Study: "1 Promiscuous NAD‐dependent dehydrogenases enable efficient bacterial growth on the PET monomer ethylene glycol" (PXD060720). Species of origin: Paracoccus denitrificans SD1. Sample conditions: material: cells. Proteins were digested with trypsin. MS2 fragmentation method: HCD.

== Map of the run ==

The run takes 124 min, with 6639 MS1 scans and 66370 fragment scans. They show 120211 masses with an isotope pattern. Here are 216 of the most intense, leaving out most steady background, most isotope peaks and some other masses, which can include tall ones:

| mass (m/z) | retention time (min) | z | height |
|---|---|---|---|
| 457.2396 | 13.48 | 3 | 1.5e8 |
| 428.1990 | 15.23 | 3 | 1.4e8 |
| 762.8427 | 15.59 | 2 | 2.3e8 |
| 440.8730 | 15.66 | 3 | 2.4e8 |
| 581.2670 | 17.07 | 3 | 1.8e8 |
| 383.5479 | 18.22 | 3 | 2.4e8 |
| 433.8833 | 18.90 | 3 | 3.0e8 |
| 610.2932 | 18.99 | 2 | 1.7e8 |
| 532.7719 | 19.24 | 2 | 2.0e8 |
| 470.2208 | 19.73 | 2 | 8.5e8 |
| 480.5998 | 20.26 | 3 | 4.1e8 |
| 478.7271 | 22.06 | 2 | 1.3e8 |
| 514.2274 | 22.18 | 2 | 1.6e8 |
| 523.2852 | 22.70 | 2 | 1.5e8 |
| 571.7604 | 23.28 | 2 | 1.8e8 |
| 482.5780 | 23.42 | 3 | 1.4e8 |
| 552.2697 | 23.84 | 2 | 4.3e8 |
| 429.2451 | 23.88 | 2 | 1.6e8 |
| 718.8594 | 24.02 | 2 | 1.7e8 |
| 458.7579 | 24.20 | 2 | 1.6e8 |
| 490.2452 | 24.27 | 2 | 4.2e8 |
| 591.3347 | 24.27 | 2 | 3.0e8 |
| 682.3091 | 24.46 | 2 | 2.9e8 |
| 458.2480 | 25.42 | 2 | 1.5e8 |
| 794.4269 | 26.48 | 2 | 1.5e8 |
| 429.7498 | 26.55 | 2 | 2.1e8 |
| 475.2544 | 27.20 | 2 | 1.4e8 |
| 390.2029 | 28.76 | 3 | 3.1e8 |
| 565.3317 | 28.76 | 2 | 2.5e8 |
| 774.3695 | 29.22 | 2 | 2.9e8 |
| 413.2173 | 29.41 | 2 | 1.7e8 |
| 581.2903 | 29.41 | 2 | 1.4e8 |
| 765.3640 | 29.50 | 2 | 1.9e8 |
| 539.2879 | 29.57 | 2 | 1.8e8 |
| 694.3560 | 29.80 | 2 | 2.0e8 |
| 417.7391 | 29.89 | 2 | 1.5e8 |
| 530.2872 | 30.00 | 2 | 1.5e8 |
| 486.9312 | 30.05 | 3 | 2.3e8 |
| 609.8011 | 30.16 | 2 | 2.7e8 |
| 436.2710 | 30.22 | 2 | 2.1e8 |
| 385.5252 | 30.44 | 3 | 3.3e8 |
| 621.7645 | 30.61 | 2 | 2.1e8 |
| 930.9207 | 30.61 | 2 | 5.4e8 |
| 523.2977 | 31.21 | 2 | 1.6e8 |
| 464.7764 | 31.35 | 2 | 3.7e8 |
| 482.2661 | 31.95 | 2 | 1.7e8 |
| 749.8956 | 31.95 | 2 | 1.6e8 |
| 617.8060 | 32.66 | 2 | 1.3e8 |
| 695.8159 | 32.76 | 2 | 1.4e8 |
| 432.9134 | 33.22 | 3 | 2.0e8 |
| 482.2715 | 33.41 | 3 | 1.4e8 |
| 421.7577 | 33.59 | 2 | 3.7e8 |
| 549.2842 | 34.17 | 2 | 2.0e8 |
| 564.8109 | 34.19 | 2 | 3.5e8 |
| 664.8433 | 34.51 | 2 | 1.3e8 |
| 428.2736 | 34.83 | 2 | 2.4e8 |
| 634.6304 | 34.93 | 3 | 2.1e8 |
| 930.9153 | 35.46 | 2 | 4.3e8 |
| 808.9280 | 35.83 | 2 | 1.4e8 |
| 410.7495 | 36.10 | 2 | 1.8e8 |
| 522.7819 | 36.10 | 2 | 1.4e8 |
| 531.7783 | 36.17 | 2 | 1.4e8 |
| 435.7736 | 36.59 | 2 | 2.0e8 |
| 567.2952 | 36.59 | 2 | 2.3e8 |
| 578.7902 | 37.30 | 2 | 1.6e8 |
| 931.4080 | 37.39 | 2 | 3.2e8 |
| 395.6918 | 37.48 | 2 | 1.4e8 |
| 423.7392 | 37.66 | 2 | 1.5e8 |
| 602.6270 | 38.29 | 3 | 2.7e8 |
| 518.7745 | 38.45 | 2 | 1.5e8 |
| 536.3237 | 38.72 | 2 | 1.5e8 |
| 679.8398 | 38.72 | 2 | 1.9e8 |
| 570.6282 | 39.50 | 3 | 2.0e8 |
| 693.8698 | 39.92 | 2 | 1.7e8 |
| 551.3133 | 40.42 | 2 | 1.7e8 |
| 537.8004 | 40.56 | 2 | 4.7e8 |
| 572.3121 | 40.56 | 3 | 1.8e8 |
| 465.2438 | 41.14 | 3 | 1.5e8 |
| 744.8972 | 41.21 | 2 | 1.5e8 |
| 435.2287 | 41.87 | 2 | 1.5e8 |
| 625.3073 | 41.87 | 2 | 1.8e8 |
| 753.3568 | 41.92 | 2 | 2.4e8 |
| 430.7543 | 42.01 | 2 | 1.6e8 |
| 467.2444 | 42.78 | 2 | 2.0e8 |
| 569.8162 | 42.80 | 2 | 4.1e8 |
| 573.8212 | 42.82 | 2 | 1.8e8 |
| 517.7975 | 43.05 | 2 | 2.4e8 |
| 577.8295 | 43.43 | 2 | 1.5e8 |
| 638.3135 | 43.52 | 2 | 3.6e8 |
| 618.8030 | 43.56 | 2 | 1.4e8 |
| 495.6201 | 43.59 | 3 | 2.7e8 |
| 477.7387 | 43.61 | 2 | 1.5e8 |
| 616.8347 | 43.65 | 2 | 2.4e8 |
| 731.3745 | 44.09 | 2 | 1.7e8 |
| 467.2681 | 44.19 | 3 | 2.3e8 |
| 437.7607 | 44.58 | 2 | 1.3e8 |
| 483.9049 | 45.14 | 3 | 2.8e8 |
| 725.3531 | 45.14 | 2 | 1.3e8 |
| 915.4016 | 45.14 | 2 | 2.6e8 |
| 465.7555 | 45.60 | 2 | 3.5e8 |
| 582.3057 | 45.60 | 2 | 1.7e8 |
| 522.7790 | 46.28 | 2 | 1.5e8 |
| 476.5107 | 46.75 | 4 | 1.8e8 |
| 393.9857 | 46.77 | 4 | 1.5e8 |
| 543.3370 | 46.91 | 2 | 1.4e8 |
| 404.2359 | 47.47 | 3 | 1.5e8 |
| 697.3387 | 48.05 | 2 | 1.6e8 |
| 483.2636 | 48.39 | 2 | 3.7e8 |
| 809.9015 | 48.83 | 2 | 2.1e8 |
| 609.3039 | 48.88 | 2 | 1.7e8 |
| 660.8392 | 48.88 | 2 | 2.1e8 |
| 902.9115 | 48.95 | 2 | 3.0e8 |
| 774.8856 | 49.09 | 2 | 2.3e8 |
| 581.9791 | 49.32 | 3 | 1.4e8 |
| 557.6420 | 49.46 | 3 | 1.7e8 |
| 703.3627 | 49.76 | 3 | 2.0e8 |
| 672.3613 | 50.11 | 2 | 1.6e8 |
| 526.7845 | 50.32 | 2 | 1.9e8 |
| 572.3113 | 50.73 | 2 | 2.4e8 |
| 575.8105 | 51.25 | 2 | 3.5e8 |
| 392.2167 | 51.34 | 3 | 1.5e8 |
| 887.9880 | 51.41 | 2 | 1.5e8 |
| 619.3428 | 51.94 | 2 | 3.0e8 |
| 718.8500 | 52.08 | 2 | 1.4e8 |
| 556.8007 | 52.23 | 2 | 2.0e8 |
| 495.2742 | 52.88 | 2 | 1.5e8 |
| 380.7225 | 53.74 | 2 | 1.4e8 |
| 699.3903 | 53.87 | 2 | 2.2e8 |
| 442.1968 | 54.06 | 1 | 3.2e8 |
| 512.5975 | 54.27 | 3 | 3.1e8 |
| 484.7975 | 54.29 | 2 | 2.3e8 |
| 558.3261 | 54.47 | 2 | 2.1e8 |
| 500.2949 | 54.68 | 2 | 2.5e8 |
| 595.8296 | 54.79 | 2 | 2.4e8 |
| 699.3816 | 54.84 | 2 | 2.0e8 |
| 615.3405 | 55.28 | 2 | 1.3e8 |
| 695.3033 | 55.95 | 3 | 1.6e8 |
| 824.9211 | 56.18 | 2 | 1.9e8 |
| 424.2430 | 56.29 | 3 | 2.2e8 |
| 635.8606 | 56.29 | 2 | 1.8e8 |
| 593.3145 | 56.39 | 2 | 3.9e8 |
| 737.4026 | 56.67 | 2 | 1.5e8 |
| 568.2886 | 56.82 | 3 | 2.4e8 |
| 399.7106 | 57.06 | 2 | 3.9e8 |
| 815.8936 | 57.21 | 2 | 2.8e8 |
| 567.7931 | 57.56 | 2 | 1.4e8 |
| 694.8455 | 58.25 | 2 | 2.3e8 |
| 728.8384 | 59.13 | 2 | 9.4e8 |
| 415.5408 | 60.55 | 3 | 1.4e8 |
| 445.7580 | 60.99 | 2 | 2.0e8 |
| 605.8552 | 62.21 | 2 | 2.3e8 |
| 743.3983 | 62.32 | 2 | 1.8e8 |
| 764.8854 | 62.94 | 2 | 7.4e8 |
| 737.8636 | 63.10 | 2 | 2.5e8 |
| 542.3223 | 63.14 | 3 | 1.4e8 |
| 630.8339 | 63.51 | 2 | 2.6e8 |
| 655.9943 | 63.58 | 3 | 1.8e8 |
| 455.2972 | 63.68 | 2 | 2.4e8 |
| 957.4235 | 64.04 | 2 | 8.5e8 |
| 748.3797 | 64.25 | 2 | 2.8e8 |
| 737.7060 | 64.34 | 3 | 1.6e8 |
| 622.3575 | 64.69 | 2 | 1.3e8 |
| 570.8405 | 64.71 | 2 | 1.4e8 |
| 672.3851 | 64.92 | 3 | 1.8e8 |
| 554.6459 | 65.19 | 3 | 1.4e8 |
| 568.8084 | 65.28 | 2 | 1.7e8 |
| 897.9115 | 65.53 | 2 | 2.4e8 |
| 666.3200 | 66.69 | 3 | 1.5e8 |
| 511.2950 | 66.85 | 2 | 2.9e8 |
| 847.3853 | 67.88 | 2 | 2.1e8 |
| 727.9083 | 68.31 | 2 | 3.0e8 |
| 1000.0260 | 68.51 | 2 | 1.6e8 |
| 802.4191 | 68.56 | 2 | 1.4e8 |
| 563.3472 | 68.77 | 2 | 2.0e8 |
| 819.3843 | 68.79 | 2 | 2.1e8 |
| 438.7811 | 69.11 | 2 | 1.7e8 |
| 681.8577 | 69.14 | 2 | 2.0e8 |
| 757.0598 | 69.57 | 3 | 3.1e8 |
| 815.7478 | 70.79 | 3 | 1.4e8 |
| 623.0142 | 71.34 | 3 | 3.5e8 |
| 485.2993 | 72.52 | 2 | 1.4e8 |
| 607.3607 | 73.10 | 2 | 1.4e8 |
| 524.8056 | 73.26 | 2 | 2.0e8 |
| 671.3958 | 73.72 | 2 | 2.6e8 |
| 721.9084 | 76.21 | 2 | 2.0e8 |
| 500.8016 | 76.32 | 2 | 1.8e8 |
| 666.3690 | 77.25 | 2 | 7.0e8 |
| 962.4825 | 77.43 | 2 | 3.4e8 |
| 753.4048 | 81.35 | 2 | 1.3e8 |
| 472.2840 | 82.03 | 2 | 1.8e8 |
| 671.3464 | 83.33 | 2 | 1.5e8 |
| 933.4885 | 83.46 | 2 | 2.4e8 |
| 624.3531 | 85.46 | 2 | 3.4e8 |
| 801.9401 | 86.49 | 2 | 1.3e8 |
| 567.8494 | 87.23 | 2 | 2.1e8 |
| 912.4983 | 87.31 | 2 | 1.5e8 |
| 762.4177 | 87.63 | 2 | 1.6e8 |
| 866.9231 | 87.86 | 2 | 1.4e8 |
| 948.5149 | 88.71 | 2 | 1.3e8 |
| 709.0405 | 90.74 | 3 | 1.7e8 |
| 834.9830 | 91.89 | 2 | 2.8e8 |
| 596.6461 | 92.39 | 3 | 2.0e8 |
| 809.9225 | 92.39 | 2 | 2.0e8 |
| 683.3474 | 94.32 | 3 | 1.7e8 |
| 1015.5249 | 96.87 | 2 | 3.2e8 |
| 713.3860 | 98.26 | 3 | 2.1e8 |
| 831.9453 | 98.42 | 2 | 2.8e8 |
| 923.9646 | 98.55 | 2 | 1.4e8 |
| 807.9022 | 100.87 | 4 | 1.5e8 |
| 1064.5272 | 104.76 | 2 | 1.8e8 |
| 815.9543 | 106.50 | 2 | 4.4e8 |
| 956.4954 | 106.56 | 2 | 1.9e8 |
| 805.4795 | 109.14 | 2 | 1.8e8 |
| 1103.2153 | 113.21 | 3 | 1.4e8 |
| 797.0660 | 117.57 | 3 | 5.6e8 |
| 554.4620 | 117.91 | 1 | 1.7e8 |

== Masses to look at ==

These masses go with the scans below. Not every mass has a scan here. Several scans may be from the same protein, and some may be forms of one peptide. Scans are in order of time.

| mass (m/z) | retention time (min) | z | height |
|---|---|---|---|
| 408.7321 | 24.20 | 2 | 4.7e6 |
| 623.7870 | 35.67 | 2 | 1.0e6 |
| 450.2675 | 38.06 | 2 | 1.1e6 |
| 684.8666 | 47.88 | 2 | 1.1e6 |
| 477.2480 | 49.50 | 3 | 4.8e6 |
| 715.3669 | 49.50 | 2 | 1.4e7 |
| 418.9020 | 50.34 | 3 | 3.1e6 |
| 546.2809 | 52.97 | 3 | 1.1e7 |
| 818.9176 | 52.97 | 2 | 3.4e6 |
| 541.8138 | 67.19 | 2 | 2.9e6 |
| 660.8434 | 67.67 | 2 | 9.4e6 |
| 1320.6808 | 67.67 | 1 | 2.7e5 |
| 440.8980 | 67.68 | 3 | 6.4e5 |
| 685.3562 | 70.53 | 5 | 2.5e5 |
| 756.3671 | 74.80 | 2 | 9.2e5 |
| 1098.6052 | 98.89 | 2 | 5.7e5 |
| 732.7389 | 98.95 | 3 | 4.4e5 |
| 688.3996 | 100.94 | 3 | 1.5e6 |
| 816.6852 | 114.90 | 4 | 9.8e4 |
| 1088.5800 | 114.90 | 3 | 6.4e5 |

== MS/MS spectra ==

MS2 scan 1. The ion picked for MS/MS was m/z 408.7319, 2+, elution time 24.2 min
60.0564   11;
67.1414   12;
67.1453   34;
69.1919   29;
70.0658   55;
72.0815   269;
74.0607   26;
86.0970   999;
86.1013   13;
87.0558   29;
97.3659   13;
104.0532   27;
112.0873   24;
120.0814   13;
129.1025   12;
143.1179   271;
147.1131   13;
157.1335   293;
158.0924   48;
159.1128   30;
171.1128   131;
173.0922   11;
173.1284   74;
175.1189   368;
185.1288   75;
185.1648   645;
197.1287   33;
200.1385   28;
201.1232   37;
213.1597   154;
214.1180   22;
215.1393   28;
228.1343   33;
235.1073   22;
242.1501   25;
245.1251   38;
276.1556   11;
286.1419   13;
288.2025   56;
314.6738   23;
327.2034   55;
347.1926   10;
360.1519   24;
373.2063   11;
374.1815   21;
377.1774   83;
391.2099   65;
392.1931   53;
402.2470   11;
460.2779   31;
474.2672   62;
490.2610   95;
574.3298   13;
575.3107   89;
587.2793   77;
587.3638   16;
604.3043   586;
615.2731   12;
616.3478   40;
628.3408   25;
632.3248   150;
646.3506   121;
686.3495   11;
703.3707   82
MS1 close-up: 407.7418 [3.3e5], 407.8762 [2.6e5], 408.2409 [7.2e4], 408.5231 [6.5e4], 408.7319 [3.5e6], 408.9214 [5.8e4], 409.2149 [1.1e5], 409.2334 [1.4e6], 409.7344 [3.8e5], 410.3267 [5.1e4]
Annotated peaks: 175.12 [y1], 377.18 [y3], 490.26 [y4], 604.30 [y5], 703.37 [y6], 213.16 [b2], 327.20 [b3], 158.09 [y1-NH3], 360.15 [y3-NH3], 587.28 [y5-NH3], 686.35 [y6-NH3], 185.16 [a2], 173.13 [internal-LS-CO], 200.14 [internal-NL-CO], 201.12 [internal-LS], 214.12 [internal-VN], 228.13 [internal-NL], 72.08 [immonium V], 86.10 [immonium L/I], 87.06 [immonium N], 112.09 [immonium R-NH3]
Best match: LVNLSDR (75%)

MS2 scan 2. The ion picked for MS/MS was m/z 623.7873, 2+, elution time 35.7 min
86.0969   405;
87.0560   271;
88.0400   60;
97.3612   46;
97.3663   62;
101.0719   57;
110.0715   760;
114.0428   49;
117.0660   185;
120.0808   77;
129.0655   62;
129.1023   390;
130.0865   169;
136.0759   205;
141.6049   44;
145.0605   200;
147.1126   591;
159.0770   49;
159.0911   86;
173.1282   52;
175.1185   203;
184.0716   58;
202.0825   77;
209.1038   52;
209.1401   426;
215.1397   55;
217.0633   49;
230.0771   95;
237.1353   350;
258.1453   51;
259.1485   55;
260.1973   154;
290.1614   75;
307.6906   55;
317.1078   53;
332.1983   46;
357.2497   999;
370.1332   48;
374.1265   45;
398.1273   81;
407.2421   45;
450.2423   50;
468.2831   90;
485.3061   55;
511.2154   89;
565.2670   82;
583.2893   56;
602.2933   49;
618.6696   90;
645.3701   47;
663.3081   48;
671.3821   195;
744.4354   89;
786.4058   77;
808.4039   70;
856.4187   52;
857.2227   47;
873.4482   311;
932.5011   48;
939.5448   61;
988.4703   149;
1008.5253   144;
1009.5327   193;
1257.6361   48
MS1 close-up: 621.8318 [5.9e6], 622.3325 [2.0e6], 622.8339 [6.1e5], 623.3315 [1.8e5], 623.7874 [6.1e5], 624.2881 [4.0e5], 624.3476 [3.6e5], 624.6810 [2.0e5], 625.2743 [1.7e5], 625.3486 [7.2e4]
Annotated peaks: 147.11 [y1], 260.20 [y2], 357.25 [y3], 485.31 [y4], 671.38 [y5], 786.41 [y6], 873.45 [y7], 988.47 [y8], 145.06 [b2], 374.13 [b4], 129.10 [y1-H2O], 130.09 [y1-NH3], 468.28 [y4-NH3], 856.42 [y7-NH3], 117.07 [a2], 184.07 [internal-SN-H2O], 202.08 [internal-SN], 230.08 [internal-ND], 317.11 [internal-SND], 86.10 [immonium L/I], 87.06 [immonium N], 88.04 [immonium D], 101.07 [immonium Q], 159.09 [immonium W]
Best match: GSNDSDWQPLK (99%)

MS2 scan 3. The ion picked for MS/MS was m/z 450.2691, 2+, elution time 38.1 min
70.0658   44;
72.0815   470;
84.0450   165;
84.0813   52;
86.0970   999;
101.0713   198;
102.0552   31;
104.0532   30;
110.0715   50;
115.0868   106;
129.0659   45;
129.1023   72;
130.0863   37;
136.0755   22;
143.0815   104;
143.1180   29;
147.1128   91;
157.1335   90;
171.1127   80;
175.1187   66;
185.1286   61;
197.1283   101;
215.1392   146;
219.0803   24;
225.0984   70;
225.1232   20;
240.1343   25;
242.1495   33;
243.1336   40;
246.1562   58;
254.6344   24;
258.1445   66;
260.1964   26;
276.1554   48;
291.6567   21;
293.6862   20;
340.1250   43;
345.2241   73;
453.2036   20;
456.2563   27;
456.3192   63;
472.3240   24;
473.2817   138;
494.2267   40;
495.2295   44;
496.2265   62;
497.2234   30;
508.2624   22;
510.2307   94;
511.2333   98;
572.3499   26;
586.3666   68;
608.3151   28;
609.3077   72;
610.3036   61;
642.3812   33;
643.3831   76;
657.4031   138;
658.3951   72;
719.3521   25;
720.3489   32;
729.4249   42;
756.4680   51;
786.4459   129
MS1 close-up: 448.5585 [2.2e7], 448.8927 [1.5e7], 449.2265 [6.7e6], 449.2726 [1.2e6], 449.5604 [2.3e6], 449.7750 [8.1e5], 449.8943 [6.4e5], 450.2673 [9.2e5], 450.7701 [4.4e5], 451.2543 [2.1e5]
Annotated peaks: 175.12 [y1], 246.16 [y2], 472.32 [y4], 729.42 [y7], 786.45 [y8], 171.11 [b2], 242.15 [b3], 143.12 [a2], 84.05 [immonium E-H2O], 86.10 [immonium L/I], 102.06 [immonium E]
Best match: IGAGEILAR (90%)
Probably mixed in: ELALQVAR (2+), giving 243.13 [b2], 345.22 [y3], 473.28 [y4], 586.37 [y5], 657.40 [y6]

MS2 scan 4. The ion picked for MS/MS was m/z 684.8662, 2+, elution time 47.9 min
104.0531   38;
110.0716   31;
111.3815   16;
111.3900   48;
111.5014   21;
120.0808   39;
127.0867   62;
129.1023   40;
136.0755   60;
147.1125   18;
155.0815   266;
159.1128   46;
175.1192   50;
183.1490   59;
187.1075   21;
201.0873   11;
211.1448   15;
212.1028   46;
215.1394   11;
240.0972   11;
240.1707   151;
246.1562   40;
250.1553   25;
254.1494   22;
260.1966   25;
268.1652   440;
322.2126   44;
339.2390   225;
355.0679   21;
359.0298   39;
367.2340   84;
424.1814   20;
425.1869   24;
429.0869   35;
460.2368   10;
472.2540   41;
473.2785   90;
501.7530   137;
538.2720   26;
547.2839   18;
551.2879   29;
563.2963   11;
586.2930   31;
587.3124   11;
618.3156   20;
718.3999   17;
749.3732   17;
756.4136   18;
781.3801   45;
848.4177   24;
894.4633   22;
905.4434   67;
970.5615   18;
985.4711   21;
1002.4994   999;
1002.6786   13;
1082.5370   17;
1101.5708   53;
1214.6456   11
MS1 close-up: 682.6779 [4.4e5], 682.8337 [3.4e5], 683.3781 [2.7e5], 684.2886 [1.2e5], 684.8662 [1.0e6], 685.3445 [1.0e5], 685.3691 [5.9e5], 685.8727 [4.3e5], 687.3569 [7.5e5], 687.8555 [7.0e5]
Annotated peaks: 175.12 [y1], 246.16 [y2], 472.25 [y4], 586.29 [y5], 848.42 [y7], 905.44 [y8], 1002.50 [y9], 501.75 [y9++], 1101.57 [y10], 551.29 [y10++], 1214.65 [y11], 155.08 [b2], 268.17 [b3], 367.23 [b4], 985.47 [y9-NH3], 250.16 [b3-H2O], 127.09 [a2], 240.17 [a3], 339.24 [a4], 183.15 [internal-PI-CO], 201.09 [internal-EA], 211.14 [internal-PI], 212.10 [internal-NP], 254.15 [internal-VPG], 136.08 [immonium Y]
Best match: GPIVPGYVNPEAR (99%)

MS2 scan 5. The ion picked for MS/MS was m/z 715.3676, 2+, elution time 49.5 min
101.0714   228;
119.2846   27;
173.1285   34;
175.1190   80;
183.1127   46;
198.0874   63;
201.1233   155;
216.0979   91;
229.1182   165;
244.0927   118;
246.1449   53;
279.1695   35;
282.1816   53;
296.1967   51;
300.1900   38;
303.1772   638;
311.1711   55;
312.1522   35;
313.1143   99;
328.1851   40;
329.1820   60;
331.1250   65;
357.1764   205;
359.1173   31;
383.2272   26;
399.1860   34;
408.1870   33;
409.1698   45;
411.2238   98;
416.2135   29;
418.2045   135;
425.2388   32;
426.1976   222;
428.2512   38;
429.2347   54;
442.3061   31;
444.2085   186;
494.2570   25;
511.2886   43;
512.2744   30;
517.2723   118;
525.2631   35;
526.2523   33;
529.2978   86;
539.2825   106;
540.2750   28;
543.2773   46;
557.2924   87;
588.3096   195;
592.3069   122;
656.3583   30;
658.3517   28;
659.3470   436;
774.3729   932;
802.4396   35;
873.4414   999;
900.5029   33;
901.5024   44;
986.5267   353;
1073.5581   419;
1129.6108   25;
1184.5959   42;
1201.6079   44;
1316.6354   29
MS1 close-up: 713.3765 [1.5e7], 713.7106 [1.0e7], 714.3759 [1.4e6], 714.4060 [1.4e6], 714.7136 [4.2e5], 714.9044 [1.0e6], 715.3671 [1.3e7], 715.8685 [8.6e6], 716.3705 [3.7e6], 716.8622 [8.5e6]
Annotated peaks: 175.12 [y1], 303.18 [y2], 418.20 [y3], 517.27 [y4], 588.31 [y5], 659.35 [y6], 774.37 [y7], 873.44 [y8], 986.53 [y9], 1073.56 [y10], 1201.61 [y11], 1316.64 [y12], 229.12 [b2], 357.18 [b3], 444.21 [b4], 557.29 [b5], 656.36 [b6], 1184.60 [y11-NH3], 592.31 [y11-H2O++], 426.20 [b4-H2O], 539.28 [b5-H2O], 201.12 [a2], 329.18 [a3], 416.21 [a4], 529.30 [a5], 198.09 [internal-QS-H2O], 216.10 [internal-QS], 244.09 [internal-DQ], 282.18 [internal-SLV-H2O], 300.19 [internal-SLV], 313.11 [internal-DQS-H2O], 328.19 [internal-LVD], 331.13 [internal-DQS], 428.25 [internal-QSLV], 101.07 [immonium Q]
Best match: LDQSLVDAAVDQR (99%)

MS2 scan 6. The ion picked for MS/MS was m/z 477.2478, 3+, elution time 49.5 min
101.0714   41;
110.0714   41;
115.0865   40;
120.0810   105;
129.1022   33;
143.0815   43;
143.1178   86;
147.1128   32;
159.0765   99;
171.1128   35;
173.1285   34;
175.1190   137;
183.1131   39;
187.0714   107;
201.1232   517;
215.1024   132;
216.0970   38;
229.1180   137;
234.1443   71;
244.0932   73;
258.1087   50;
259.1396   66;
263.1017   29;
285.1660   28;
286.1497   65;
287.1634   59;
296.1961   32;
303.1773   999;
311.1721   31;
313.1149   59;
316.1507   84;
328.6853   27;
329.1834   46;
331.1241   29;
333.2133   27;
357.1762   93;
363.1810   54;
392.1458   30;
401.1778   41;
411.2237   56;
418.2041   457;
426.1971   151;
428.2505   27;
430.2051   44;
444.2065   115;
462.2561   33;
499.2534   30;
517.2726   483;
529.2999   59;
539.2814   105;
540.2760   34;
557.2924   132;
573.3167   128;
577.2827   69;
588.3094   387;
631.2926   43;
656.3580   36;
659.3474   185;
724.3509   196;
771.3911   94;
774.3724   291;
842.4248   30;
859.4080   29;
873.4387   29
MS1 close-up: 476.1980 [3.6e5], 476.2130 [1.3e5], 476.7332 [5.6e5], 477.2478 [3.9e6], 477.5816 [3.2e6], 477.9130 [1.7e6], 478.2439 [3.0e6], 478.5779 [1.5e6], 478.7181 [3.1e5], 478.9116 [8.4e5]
Same neutral mass as scan 5, in a different charge state and at about the same time. Shared peaks include scan 5's y1, y2, y3, y4, y5, y6, y7 and y8.
Annotated peaks: 175.12 [y1], 303.18 [y2], 418.20 [y3], 517.27 [y4], 259.14 [y4++], 588.31 [y5], 659.35 [y6], 774.37 [y7], 873.44 [y8], 229.12 [b2], 357.18 [b3], 444.21 [b4], 557.29 [b5], 656.36 [b6], 771.39 [b7], 842.42 [b8], 285.17 [y2-H2O], 286.15 [y2-NH3], 401.18 [y3-NH3], 426.20 [b4-H2O], 539.28 [b5-H2O], 201.12 [a2], 329.18 [a3], 529.30 [a5], 115.09 [internal-AA-CO], 143.08 [internal-AA], 143.12 [internal-AV-CO], 159.08 [internal-DA-CO], 171.11 [internal-AV], 187.07 [internal-DA], 215.10 [internal-VD], 216.10 [internal-QS], 244.09 [internal-DQ], 258.11 [internal-DAA], 313.11 [internal-DQS-H2O], 331.12 [internal-DQS], 428.25 [internal-QSLV], 101.07 [immonium Q]
Best match: LDQSLVDAAVDQR (99%)
Probably mixed in: GHLHADLDPLGMR (3+), giving 363.18 [y3], 573.32 [y5], 631.29 [b6], 859.41 [b8]

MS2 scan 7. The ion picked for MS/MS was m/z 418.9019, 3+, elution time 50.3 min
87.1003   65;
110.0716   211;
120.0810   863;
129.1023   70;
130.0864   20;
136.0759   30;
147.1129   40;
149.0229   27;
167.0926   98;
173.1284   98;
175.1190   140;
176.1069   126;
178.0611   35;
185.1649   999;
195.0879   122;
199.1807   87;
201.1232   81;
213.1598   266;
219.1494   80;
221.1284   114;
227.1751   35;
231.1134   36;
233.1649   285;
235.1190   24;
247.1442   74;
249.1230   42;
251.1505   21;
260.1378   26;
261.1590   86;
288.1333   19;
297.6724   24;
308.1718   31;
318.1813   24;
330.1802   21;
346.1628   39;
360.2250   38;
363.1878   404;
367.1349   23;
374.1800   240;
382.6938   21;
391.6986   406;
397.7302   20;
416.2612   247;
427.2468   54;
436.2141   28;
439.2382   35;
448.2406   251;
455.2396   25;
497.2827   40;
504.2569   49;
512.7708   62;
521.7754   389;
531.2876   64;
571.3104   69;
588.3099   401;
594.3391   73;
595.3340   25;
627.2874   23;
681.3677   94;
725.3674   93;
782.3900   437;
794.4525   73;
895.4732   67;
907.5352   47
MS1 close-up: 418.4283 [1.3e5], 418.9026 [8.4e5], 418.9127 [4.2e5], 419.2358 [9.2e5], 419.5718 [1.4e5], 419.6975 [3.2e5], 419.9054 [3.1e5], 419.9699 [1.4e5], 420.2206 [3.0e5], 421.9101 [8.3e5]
Annotated peaks: 175.12 [y1], 416.26 [y4], 531.29 [y5], 588.31 [y6], 725.37 [y7], 363.19 [y7++], 782.39 [y8], 391.70 [y8++], 895.47 [y9], 448.24 [y9++], 521.78 [y10++], 571.31 [y11++], 213.16 [b2], 360.23 [b3], 382.69 [y8-H2O++], 439.24 [y9-H2O++], 512.77 [y10-H2O++], 185.16 [a2], 167.09 [internal-GH-CO], 195.09 [internal-GH], 219.15 [internal-VF-CO], 233.16 [internal-FL-CO], 247.14 [internal-VF], 261.16 [internal-FL], 308.17 [internal-LGH], 318.18 [internal-FLG], 367.13 [internal-GHGD], 455.24 [internal-FLGH], 110.07 [immonium H], 120.08 [immonium F]
Best match: LVFLGHGDAGIR (99%)

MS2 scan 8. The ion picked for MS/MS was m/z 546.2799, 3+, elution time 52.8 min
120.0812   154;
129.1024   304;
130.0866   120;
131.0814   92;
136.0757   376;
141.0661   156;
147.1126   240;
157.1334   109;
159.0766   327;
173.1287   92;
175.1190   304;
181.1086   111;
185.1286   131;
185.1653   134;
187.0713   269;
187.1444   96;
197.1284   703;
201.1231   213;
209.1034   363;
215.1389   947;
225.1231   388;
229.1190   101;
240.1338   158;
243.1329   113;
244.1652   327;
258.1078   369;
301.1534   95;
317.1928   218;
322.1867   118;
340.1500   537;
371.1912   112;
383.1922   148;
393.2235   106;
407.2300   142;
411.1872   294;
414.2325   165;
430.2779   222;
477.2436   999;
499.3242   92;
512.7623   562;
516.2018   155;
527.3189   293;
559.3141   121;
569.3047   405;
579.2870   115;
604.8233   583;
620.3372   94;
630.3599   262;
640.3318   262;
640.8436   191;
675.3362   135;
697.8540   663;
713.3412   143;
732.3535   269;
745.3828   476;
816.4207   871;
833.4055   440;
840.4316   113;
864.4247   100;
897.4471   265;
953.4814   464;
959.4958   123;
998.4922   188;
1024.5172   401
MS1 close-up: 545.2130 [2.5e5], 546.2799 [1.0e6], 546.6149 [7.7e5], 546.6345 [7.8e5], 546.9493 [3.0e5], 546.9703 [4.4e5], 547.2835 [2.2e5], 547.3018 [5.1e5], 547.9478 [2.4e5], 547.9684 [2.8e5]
Annotated peaks: 175.12 [y1], 317.19 [y3], 430.28 [y4], 559.31 [y5], 630.36 [y6], 745.38 [y7], 816.42 [y8], 953.48 [y9], 477.24 [y9++], 1024.52 [y10], 512.76 [y10++], 569.30 [y11++], 604.82 [y12++], 697.85 [y14++], 243.13 [b2], 225.12 [b2-H2O], 340.15 [b3-H2O], 411.19 [b4-H2O], 215.14 [a2], 157.13 [internal-AI-CO], 159.08 [internal-DA-CO], 181.11 [internal-AH-CO], 185.13 [internal-AI], 187.07 [internal-DA], 201.12 [internal-LD-CO], 209.10 [internal-AH], 229.12 [internal-LD], 258.11 [internal-DAA], 322.19 [internal-IAH], 371.19 [internal-LDAA], 393.22 [internal-AIAH]
Best match: ELDAAIAHADAEIAAR (99%)

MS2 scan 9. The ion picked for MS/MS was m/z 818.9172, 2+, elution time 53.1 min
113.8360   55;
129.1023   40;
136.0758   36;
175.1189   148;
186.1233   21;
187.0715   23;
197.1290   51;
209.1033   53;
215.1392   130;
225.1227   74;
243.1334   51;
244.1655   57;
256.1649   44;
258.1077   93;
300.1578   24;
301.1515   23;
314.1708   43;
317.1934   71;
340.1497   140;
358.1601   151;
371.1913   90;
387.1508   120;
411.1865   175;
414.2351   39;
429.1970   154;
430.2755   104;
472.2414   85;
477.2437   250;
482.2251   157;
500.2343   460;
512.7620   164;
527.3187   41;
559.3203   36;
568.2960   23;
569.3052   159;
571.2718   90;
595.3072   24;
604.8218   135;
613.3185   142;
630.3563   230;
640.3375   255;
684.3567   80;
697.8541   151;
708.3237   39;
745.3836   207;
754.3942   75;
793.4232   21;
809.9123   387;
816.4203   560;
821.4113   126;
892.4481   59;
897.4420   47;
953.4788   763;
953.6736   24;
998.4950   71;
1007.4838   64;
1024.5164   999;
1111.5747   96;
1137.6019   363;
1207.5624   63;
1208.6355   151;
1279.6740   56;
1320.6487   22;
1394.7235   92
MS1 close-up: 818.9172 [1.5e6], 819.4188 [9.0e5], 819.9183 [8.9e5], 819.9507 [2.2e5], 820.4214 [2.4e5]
The same neutral mass as scan 8, at another charge and at about the same time. Shared peaks include that scan's y8, y9, y9++, y10, y10++, y11++, y12++ and y14++.
Annotated peaks: 175.12 [y1], 317.19 [y3], 430.28 [y4], 559.32 [y5], 630.36 [y6], 745.38 [y7], 816.42 [y8], 953.48 [y9], 477.24 [y9++], 1024.52 [y10], 512.76 [y10++], 1137.60 [y11], 569.31 [y11++], 1208.64 [y12], 604.82 [y12++], 1279.67 [y13], 640.34 [y13++], 697.85 [y14++], 754.39 [y15++], 243.13 [b2], 358.16 [b3], 429.20 [b4], 500.23 [b5], 613.32 [b6], 684.36 [b7], 821.41 [b8], 892.45 [b9], 1007.48 [b10], 1207.56 [b12], 1320.65 [b13], 225.12 [b2-H2O], 340.15 [b3-H2O], 411.19 [b4-H2O], 482.23 [b5-H2O], 595.31 [b6-H2O], 215.14 [a2], 472.24 [a5], 793.42 [a8], 809.91 [p-H2O++], 187.07 [internal-DA], 209.10 [internal-AH], 256.16 [internal-AAI], 258.11 [internal-DAA], 300.16 [internal-LDA], 314.17 [internal-AEI], 371.19 [internal-LDAA], 387.15 [internal-ADAE]
Best match: ELDAAIAHADAEIAAR (99%)

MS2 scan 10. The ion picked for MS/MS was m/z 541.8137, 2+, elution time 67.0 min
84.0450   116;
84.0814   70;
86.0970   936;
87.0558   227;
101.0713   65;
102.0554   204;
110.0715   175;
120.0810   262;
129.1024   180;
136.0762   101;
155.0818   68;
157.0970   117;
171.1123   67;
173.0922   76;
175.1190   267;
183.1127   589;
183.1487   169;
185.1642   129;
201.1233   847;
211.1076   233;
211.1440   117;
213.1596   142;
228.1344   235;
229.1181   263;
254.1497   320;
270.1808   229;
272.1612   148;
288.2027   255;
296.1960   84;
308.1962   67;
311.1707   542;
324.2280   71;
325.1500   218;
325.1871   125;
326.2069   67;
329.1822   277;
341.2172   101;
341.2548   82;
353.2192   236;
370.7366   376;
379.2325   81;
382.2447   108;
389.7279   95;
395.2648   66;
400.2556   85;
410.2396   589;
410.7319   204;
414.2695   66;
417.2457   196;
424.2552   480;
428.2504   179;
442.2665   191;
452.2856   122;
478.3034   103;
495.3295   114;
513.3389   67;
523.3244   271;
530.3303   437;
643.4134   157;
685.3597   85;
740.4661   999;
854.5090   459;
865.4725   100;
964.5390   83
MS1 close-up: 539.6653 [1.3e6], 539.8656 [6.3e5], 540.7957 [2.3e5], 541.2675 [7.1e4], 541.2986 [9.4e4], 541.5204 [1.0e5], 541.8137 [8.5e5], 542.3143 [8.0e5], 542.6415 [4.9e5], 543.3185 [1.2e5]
Annotated peaks: 175.12 [y1], 288.20 [y2], 417.25 [y3], 530.33 [y4], 643.41 [y5], 740.47 [y6], 370.74 [y6++], 854.51 [y7], 229.12 [b2], 211.11 [b2-H2O], 325.15 [b3-H2O], 102.06 [a1], 201.12 [a2], 183.15 [internal-PL-CO], 211.14 [internal-PL], 311.17 [internal-VNP], 324.23 [internal-PLL], 325.19 [internal-NPL], 424.26 [internal-VNPL], 84.05 [immonium E-H2O], 86.10 [immonium L/I], 87.06 [immonium N]
Best match: EVNPLLELR (99%)

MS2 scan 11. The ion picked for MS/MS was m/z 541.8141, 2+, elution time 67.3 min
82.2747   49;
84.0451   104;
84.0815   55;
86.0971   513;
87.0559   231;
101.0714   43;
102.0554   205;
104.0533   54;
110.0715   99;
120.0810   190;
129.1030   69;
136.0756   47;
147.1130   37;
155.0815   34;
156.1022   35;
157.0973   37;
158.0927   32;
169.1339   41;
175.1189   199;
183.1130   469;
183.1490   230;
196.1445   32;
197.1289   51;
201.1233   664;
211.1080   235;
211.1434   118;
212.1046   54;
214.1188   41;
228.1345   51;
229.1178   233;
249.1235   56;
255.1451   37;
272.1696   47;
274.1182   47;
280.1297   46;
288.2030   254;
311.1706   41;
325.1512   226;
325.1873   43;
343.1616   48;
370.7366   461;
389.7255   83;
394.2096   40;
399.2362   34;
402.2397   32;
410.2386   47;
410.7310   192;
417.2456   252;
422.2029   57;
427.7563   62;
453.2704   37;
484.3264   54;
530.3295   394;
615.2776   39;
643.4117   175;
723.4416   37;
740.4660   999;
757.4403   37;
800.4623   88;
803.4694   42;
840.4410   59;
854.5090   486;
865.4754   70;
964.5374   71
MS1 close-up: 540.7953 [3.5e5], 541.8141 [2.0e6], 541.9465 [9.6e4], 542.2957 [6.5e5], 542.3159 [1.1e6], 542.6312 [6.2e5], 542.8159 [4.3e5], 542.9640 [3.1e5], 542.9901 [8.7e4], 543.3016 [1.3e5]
The same precursor as scan 10 and at about the same time. Shared peaks include that scan's y1, y2, y3, y4, y5, y6, y6++ and y7.
Annotated peaks: 175.12 [y1], 288.20 [y2], 417.25 [y3], 530.33 [y4], 643.41 [y5], 740.47 [y6], 370.74 [y6++], 854.51 [y7], 427.76 [y7++], 229.12 [b2], 343.16 [b3], 158.09 [y1-NH3], 399.24 [y3-H2O], 723.44 [y6-NH3], 211.11 [b2-H2O], 325.15 [b3-H2O], 422.20 [b4-H2O], 102.06 [a1], 201.12 [a2], 183.15 [internal-PL-CO], 211.14 [internal-PL], 212.10 [internal-NP], 214.12 [internal-VN], 311.17 [internal-VNP], 325.19 [internal-NPL], 453.27 [internal-PLLE], 84.05 [immonium E-H2O], 86.10 [immonium L/I], 87.06 [immonium N]
Best match: EVNPLLELR (99%)

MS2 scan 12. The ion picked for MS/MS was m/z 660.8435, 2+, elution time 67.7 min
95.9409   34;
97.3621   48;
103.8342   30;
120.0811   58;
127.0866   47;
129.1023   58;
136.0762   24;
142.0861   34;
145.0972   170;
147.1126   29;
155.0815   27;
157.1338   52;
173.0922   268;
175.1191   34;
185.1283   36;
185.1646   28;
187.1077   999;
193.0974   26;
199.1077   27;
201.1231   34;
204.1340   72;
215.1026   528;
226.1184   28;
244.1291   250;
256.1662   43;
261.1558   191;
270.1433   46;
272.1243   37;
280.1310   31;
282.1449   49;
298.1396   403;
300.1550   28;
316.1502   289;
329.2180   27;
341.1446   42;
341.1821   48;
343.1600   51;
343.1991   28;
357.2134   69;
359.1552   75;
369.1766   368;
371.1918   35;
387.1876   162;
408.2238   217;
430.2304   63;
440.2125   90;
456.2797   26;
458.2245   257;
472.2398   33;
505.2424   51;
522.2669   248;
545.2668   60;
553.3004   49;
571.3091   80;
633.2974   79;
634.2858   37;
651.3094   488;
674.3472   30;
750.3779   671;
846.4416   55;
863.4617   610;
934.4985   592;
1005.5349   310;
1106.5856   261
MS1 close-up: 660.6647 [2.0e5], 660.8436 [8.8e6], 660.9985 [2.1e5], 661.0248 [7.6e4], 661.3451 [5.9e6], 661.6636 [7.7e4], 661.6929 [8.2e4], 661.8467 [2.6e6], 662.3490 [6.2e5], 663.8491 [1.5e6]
Annotated peaks: 147.11 [y1], 204.13 [y2], 261.16 [y3], 408.22 [y4], 522.27 [y5], 651.31 [y6], 750.38 [y7], 863.46 [y8], 934.50 [y9], 1005.53 [y10], 1106.59 [y11], 215.10 [b2], 316.15 [b3], 387.19 [b4], 458.22 [b5], 571.31 [b6], 129.10 [y1-H2O], 244.13 [y3-NH3], 505.24 [y5-NH3], 633.30 [y6-H2O], 634.29 [y6-NH3], 846.44 [y8-NH3], 298.14 [b3-H2O], 369.18 [b4-H2O], 440.21 [b5-H2O], 553.30 [b6-H2O], 187.11 [a2], 430.23 [a5], 145.10 [internal-TA-CO], 155.08 [internal-TA-H2O], 157.13 [internal-AL-CO], 173.09 [internal-TA], 185.13 [internal-AL], 201.12 [internal-VT], 256.17 [internal-AAL], 343.16 [internal-VEN], 343.20 [internal-VTAA], 357.21 [internal-TAAL], 120.08 [immonium F]
Best match: DVTAALVENFGGK (99%)

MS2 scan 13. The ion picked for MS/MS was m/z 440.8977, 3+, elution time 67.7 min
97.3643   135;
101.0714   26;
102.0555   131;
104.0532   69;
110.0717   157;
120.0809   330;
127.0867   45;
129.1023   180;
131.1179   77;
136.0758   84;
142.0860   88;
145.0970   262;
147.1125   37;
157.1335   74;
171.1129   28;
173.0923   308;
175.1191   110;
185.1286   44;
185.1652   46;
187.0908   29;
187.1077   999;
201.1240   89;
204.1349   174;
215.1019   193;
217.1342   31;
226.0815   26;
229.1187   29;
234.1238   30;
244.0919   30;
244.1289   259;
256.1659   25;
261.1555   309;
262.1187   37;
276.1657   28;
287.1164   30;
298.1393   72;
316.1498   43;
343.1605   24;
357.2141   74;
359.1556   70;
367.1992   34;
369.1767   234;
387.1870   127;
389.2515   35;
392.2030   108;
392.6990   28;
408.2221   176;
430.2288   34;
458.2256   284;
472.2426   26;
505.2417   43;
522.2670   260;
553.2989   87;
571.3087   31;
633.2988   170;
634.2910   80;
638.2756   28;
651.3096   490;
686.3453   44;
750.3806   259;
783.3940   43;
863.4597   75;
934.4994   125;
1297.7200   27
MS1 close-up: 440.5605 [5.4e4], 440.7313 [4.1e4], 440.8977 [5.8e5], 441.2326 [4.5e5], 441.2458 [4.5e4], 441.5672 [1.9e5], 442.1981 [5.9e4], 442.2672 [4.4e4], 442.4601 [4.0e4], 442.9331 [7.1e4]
The same neutral mass as scan 12, at another charge and at about the same time. The peaks in common include that scan's y2, y3, y4, y5, y6, y7, y8 and y9.
Annotated peaks: 147.11 [y1], 204.13 [y2], 261.16 [y3], 408.22 [y4], 522.27 [y5], 651.31 [y6], 750.38 [y7], 863.46 [y8], 934.50 [y9], 215.10 [b2], 316.15 [b3], 387.19 [b4], 458.23 [b5], 571.31 [b6], 129.10 [y1-H2O], 244.13 [y3-NH3], 505.24 [y5-NH3], 633.30 [y6-H2O], 298.14 [b3-H2O], 369.18 [b4-H2O], 553.30 [b6-H2O], 187.11 [a2], 430.23 [a5], 145.10 [internal-TA-CO], 157.13 [internal-AL-CO], 173.09 [internal-TA], 185.13 [internal-AL], 201.12 [internal-VT], 226.08 [internal-EN-H2O], 229.12 [internal-VE], 234.12 [internal-NF-CO], 244.09 [internal-EN], 256.17 [internal-AAL], 262.12 [internal-NF], 343.16 [internal-VEN], 357.21 [internal-TAAL], 102.06 [immonium E], 120.08 [immonium F]
Best match: DVTAALVENFGGK (99%)

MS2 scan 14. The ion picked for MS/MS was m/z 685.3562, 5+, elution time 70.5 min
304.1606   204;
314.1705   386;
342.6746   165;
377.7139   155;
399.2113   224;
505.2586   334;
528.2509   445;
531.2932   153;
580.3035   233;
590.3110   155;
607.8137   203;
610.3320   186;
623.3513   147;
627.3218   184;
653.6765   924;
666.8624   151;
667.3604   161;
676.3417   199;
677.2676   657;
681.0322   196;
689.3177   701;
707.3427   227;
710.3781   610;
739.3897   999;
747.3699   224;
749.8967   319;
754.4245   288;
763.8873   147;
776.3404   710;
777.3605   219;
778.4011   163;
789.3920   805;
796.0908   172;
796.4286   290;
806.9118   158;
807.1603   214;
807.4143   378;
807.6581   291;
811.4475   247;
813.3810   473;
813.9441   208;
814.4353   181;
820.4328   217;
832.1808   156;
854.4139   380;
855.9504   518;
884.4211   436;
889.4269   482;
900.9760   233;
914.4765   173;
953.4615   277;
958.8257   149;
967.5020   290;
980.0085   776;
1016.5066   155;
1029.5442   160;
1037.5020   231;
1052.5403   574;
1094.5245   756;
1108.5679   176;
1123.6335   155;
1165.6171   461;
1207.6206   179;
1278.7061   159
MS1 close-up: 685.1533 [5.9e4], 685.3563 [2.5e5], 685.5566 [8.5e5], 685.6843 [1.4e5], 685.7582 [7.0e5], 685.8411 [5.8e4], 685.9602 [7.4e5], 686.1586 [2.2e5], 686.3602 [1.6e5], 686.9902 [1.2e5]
Annotated peaks: 399.21 [y3], 528.25 [y4], 627.32 [y5], 342.67 [y6++], 813.38 [y7], 884.42 [y8], 900.98 [y17++], 980.01 [y19++], 653.68 [y19+++], 1029.54 [y20++], 710.38 [y21+++], 1108.57 [y22++], 739.39 [y22+++], 796.09 [y24+++], 314.17 [b3], 304.16 [b6++], 1037.50 [b10], 1094.52 [b11], 1207.62 [b12], 796.43 [y24+++ isotope]
Best match: VVDVHGPEGFGLSAVGTGHLRPATALAEGVESHR (90%)

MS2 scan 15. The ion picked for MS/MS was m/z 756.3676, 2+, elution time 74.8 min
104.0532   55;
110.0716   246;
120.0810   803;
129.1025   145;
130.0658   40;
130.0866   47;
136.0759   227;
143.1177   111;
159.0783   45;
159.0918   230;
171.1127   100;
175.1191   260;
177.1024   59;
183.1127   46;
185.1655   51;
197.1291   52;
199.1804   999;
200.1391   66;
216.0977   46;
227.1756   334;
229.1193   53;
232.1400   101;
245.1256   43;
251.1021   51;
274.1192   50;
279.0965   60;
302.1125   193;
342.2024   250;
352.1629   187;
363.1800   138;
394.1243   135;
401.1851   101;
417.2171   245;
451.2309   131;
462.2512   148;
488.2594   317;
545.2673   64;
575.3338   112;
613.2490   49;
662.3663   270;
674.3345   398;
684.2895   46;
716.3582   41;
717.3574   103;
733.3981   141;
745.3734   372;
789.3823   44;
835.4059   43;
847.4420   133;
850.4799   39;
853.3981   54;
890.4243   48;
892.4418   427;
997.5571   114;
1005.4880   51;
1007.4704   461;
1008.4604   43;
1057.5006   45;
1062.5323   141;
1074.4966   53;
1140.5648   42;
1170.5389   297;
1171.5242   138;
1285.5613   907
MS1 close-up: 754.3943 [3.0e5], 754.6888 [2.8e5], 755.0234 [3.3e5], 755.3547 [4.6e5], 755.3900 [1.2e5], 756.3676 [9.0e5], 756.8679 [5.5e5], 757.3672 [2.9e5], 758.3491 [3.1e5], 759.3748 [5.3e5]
Annotated peaks: 175.12 [y1], 417.22 [y4], 488.26 [y5], 674.33 [y6], 745.37 [y7], 892.44 [y8], 1007.47 [y9], 1170.54 [y10], 1285.56 [y11], 227.18 [b2], 342.20 [b3], 199.18 [a2], 229.12 [internal-ID], 251.10 [internal-DY-CO], 279.10 [internal-DY], 394.12 [internal-DYD], 120.08 [immonium F], 136.08 [immonium Y], 159.09 [immonium W]
Best match: LIDYDFAWAGANR (99%)
Probably mixed in: VDHVLSNSFGFGGTNASLVMGR (3+), giving 232.14 [y2], 352.16 [b3], 363.18 [y3], 451.23 [b4], 462.25 [y4], 575.33 [y5], 662.37 [y6], 733.40 [y7], 847.44 [y8], 1062.53 [y11]

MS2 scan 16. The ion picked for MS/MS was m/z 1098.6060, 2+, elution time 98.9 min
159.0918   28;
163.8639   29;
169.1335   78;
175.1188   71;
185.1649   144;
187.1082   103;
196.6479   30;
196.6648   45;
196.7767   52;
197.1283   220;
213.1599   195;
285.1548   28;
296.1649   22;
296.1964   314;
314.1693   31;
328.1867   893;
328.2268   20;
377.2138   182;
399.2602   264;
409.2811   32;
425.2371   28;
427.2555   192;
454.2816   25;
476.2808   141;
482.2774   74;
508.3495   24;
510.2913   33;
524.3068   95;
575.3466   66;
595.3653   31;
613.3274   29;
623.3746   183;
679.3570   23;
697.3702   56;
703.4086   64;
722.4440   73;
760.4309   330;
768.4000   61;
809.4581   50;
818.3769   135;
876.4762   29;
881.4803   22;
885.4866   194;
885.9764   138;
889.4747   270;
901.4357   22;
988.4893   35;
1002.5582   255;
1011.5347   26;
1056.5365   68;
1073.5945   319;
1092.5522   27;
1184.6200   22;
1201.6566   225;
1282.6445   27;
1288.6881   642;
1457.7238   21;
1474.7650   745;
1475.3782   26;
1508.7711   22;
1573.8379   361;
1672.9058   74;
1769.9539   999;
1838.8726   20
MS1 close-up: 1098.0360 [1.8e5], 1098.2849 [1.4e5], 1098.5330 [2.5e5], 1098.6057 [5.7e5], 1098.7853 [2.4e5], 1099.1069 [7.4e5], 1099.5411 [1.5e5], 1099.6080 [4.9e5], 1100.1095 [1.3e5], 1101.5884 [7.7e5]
Annotated peaks: 175.12 [y1], 377.21 [y3], 476.28 [y4], 575.35 [y5], 703.41 [y7], 760.43 [y8], 889.47 [y9], 1002.56 [y10], 1073.59 [y11], 1201.66 [y12], 1288.69 [y13], 1474.77 [y14], 1573.84 [y15], 1672.91 [y16], 1769.95 [y17], 885.49 [y17++], 213.16 [b2], 328.19 [b3], 427.26 [b4], 524.31 [b5], 623.37 [b6], 722.44 [b7], 1184.62 [y12-NH3], 876.48 [y17-H2O++], 185.16 [a2], 399.26 [a4], 169.13 [internal-VP-CO], 197.13 [internal-VP], 285.15 [internal-GGAV], 296.20 [internal-VPV], 314.17 [internal-VDV], 482.28 [internal-PVVW], 697.37 [internal-PVVWSQ], 159.09 [immonium W]
Best match: LVDVPVVWSQALEGGAVVTTR (99%)

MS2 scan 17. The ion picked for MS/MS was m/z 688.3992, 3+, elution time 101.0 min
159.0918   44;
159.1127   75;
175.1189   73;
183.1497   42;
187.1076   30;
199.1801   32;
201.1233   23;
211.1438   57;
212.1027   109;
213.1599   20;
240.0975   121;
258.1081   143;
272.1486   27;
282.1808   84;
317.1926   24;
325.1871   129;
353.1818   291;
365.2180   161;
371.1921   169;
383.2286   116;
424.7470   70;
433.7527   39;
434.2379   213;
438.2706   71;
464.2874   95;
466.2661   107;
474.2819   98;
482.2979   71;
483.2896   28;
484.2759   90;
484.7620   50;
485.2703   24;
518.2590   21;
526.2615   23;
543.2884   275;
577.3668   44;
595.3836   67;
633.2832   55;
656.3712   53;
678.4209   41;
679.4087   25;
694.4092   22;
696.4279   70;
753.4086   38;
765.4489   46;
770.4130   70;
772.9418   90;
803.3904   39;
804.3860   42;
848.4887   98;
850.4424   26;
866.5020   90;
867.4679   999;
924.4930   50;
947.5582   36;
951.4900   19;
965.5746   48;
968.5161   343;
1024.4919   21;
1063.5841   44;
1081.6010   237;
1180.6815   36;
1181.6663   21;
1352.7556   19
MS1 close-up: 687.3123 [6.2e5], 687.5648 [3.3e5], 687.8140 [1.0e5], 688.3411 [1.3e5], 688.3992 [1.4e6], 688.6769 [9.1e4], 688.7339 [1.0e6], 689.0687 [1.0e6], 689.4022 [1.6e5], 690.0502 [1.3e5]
Annotated peaks: none
Best match: not identified

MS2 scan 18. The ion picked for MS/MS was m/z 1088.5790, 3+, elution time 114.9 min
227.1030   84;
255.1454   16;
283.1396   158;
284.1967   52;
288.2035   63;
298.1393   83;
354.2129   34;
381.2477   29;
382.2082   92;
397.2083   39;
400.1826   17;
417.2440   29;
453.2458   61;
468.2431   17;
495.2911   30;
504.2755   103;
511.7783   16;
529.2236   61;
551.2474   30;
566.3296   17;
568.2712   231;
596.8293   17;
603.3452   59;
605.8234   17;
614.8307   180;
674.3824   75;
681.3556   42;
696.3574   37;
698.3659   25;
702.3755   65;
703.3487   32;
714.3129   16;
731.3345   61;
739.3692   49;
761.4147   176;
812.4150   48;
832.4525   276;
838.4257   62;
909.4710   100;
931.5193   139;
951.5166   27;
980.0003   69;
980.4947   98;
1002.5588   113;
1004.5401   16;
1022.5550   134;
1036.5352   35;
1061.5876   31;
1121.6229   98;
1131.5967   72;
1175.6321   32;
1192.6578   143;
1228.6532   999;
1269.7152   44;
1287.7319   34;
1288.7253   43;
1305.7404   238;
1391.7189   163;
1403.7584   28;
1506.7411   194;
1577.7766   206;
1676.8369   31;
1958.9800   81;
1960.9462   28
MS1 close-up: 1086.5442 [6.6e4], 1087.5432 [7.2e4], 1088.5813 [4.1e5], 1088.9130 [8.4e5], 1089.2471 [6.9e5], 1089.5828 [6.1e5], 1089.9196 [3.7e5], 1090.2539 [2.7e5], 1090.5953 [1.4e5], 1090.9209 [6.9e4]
Annotated peaks: 288.20 [y2], 417.24 [y3], 504.28 [y4], 603.35 [y5], 674.38 [y6], 761.41 [y7], 832.45 [y8], 931.52 [y9], 1002.56 [y10], 1131.60 [y11], 1228.65 [y12], 614.83 [y12++], 1391.72 [y13], 696.36 [y13++], 1506.74 [y14], 1577.78 [y15], 1676.84 [y16], 1958.98 [y19], 980.00 [y19++], 1036.54 [y20++], 284.20 [b3], 381.25 [b4], 698.37 [b7], 812.42 [b8], 909.47 [b9], 1022.56 [b10], 1121.62 [b11], 1192.66 [b12], 1305.74 [b13], 605.82 [y12-H2O++], 1004.54 [b10-H2O], 1175.63 [b12-NH3], 1287.73 [b13-H2O], 1288.73 [b13-NH3], 227.10 [internal-PE], 283.14 [internal-PAN], 298.14 [internal-PEA], 382.21 [internal-PANV], 397.21 [internal-PEAV], 400.18 [internal-TSNP], 453.25 [internal-PANVA], 468.24 [internal-PEAVA], 529.22 [internal-PETSN], 568.27 [internal-PANVAD], 980.49 [y19++ isotope]
Best match: GILPETSNPIVALPANVADYPEAVASAVSELR (99%)

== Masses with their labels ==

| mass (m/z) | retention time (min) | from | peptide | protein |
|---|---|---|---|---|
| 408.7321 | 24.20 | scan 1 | LVNLSDR (uncertain) | - |
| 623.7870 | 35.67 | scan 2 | GSNDSDWQPLK | Linocin_M18 bacteriocin protein (A1B987) |
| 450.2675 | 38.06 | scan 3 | IGAGEILAR | Extracellular solute-binding protein, family 1 (A1BB16) |
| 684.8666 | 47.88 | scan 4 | GPIVPGYVNPEAR | Extracellular solute-binding protein, family 1 (A1BB16) |
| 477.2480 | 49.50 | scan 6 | LDQSLVDAAVDQR | atpF |
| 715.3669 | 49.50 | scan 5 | LDQSLVDAAVDQR | atpF |
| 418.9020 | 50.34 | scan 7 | LVFLGHGDAGIR | Linocin_M18 bacteriocin protein (A1B987) |
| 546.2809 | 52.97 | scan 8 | ELDAAIAHADAEIAAR | atpF |
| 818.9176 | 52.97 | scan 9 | ELDAAIAHADAEIAAR | atpF |
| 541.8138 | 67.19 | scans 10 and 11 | EVNPLLELR | Linocin_M18 bacteriocin protein (A1B987) |
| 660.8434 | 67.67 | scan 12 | DVTAALVENFGGK | atpF |
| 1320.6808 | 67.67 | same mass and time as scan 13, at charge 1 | DVTAALVENFGGK | atpF |
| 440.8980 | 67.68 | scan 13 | DVTAALVENFGGK | atpF |
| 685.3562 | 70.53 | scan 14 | VVDVHGPEGFGLSAVGTGHLRPATALAEGVESHR | Linocin_M18 bacteriocin protein (A1B987) |
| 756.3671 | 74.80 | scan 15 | LIDYDFAWAGANR | Extracellular solute-binding protein, family 1 (A1BB16) |
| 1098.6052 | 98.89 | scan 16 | LVDVPVVWSQALEGGAVVTTR | Linocin_M18 bacteriocin protein (A1B987) |
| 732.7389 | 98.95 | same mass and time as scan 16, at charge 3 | LVDVPVVWSQALEGGAVVTTR | Linocin_M18 bacteriocin protein (A1B987) |
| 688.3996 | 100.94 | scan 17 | unknown | - |
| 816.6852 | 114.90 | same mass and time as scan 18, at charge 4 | GILPETSNPIVALPANVADYPEAVASAVSELR | Linocin_M18 bacteriocin protein (A1B987) |
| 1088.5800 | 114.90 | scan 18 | GILPETSNPIVALPANVADYPEAVASAVSELR | Linocin_M18 bacteriocin protein (A1B987) |

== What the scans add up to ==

- Scans 2, 7, 10, 11, 14, 16 and 18: 6 peptides of Linocin_M18 bacteriocin protein (Pden_4015, A1B987). These scans cover residues 36-69, 71-79, 95-105, 118-161 and 198-218 of its 265 residues.
- Scans 3, 4 and 15: 3 peptides of Extracellular solute-binding protein, family 1 (Pden_4649, A1BB16). These scans cover residues 56-64, 285-297 and 305-317 of its 335 residues.
- Scans 5, 6, 8, 9, 12 and 13: 3 peptides of ATP synthase subunit b (atpF, A1B617). These scans cover residues 144-159 and 184-209 of its 215 residues.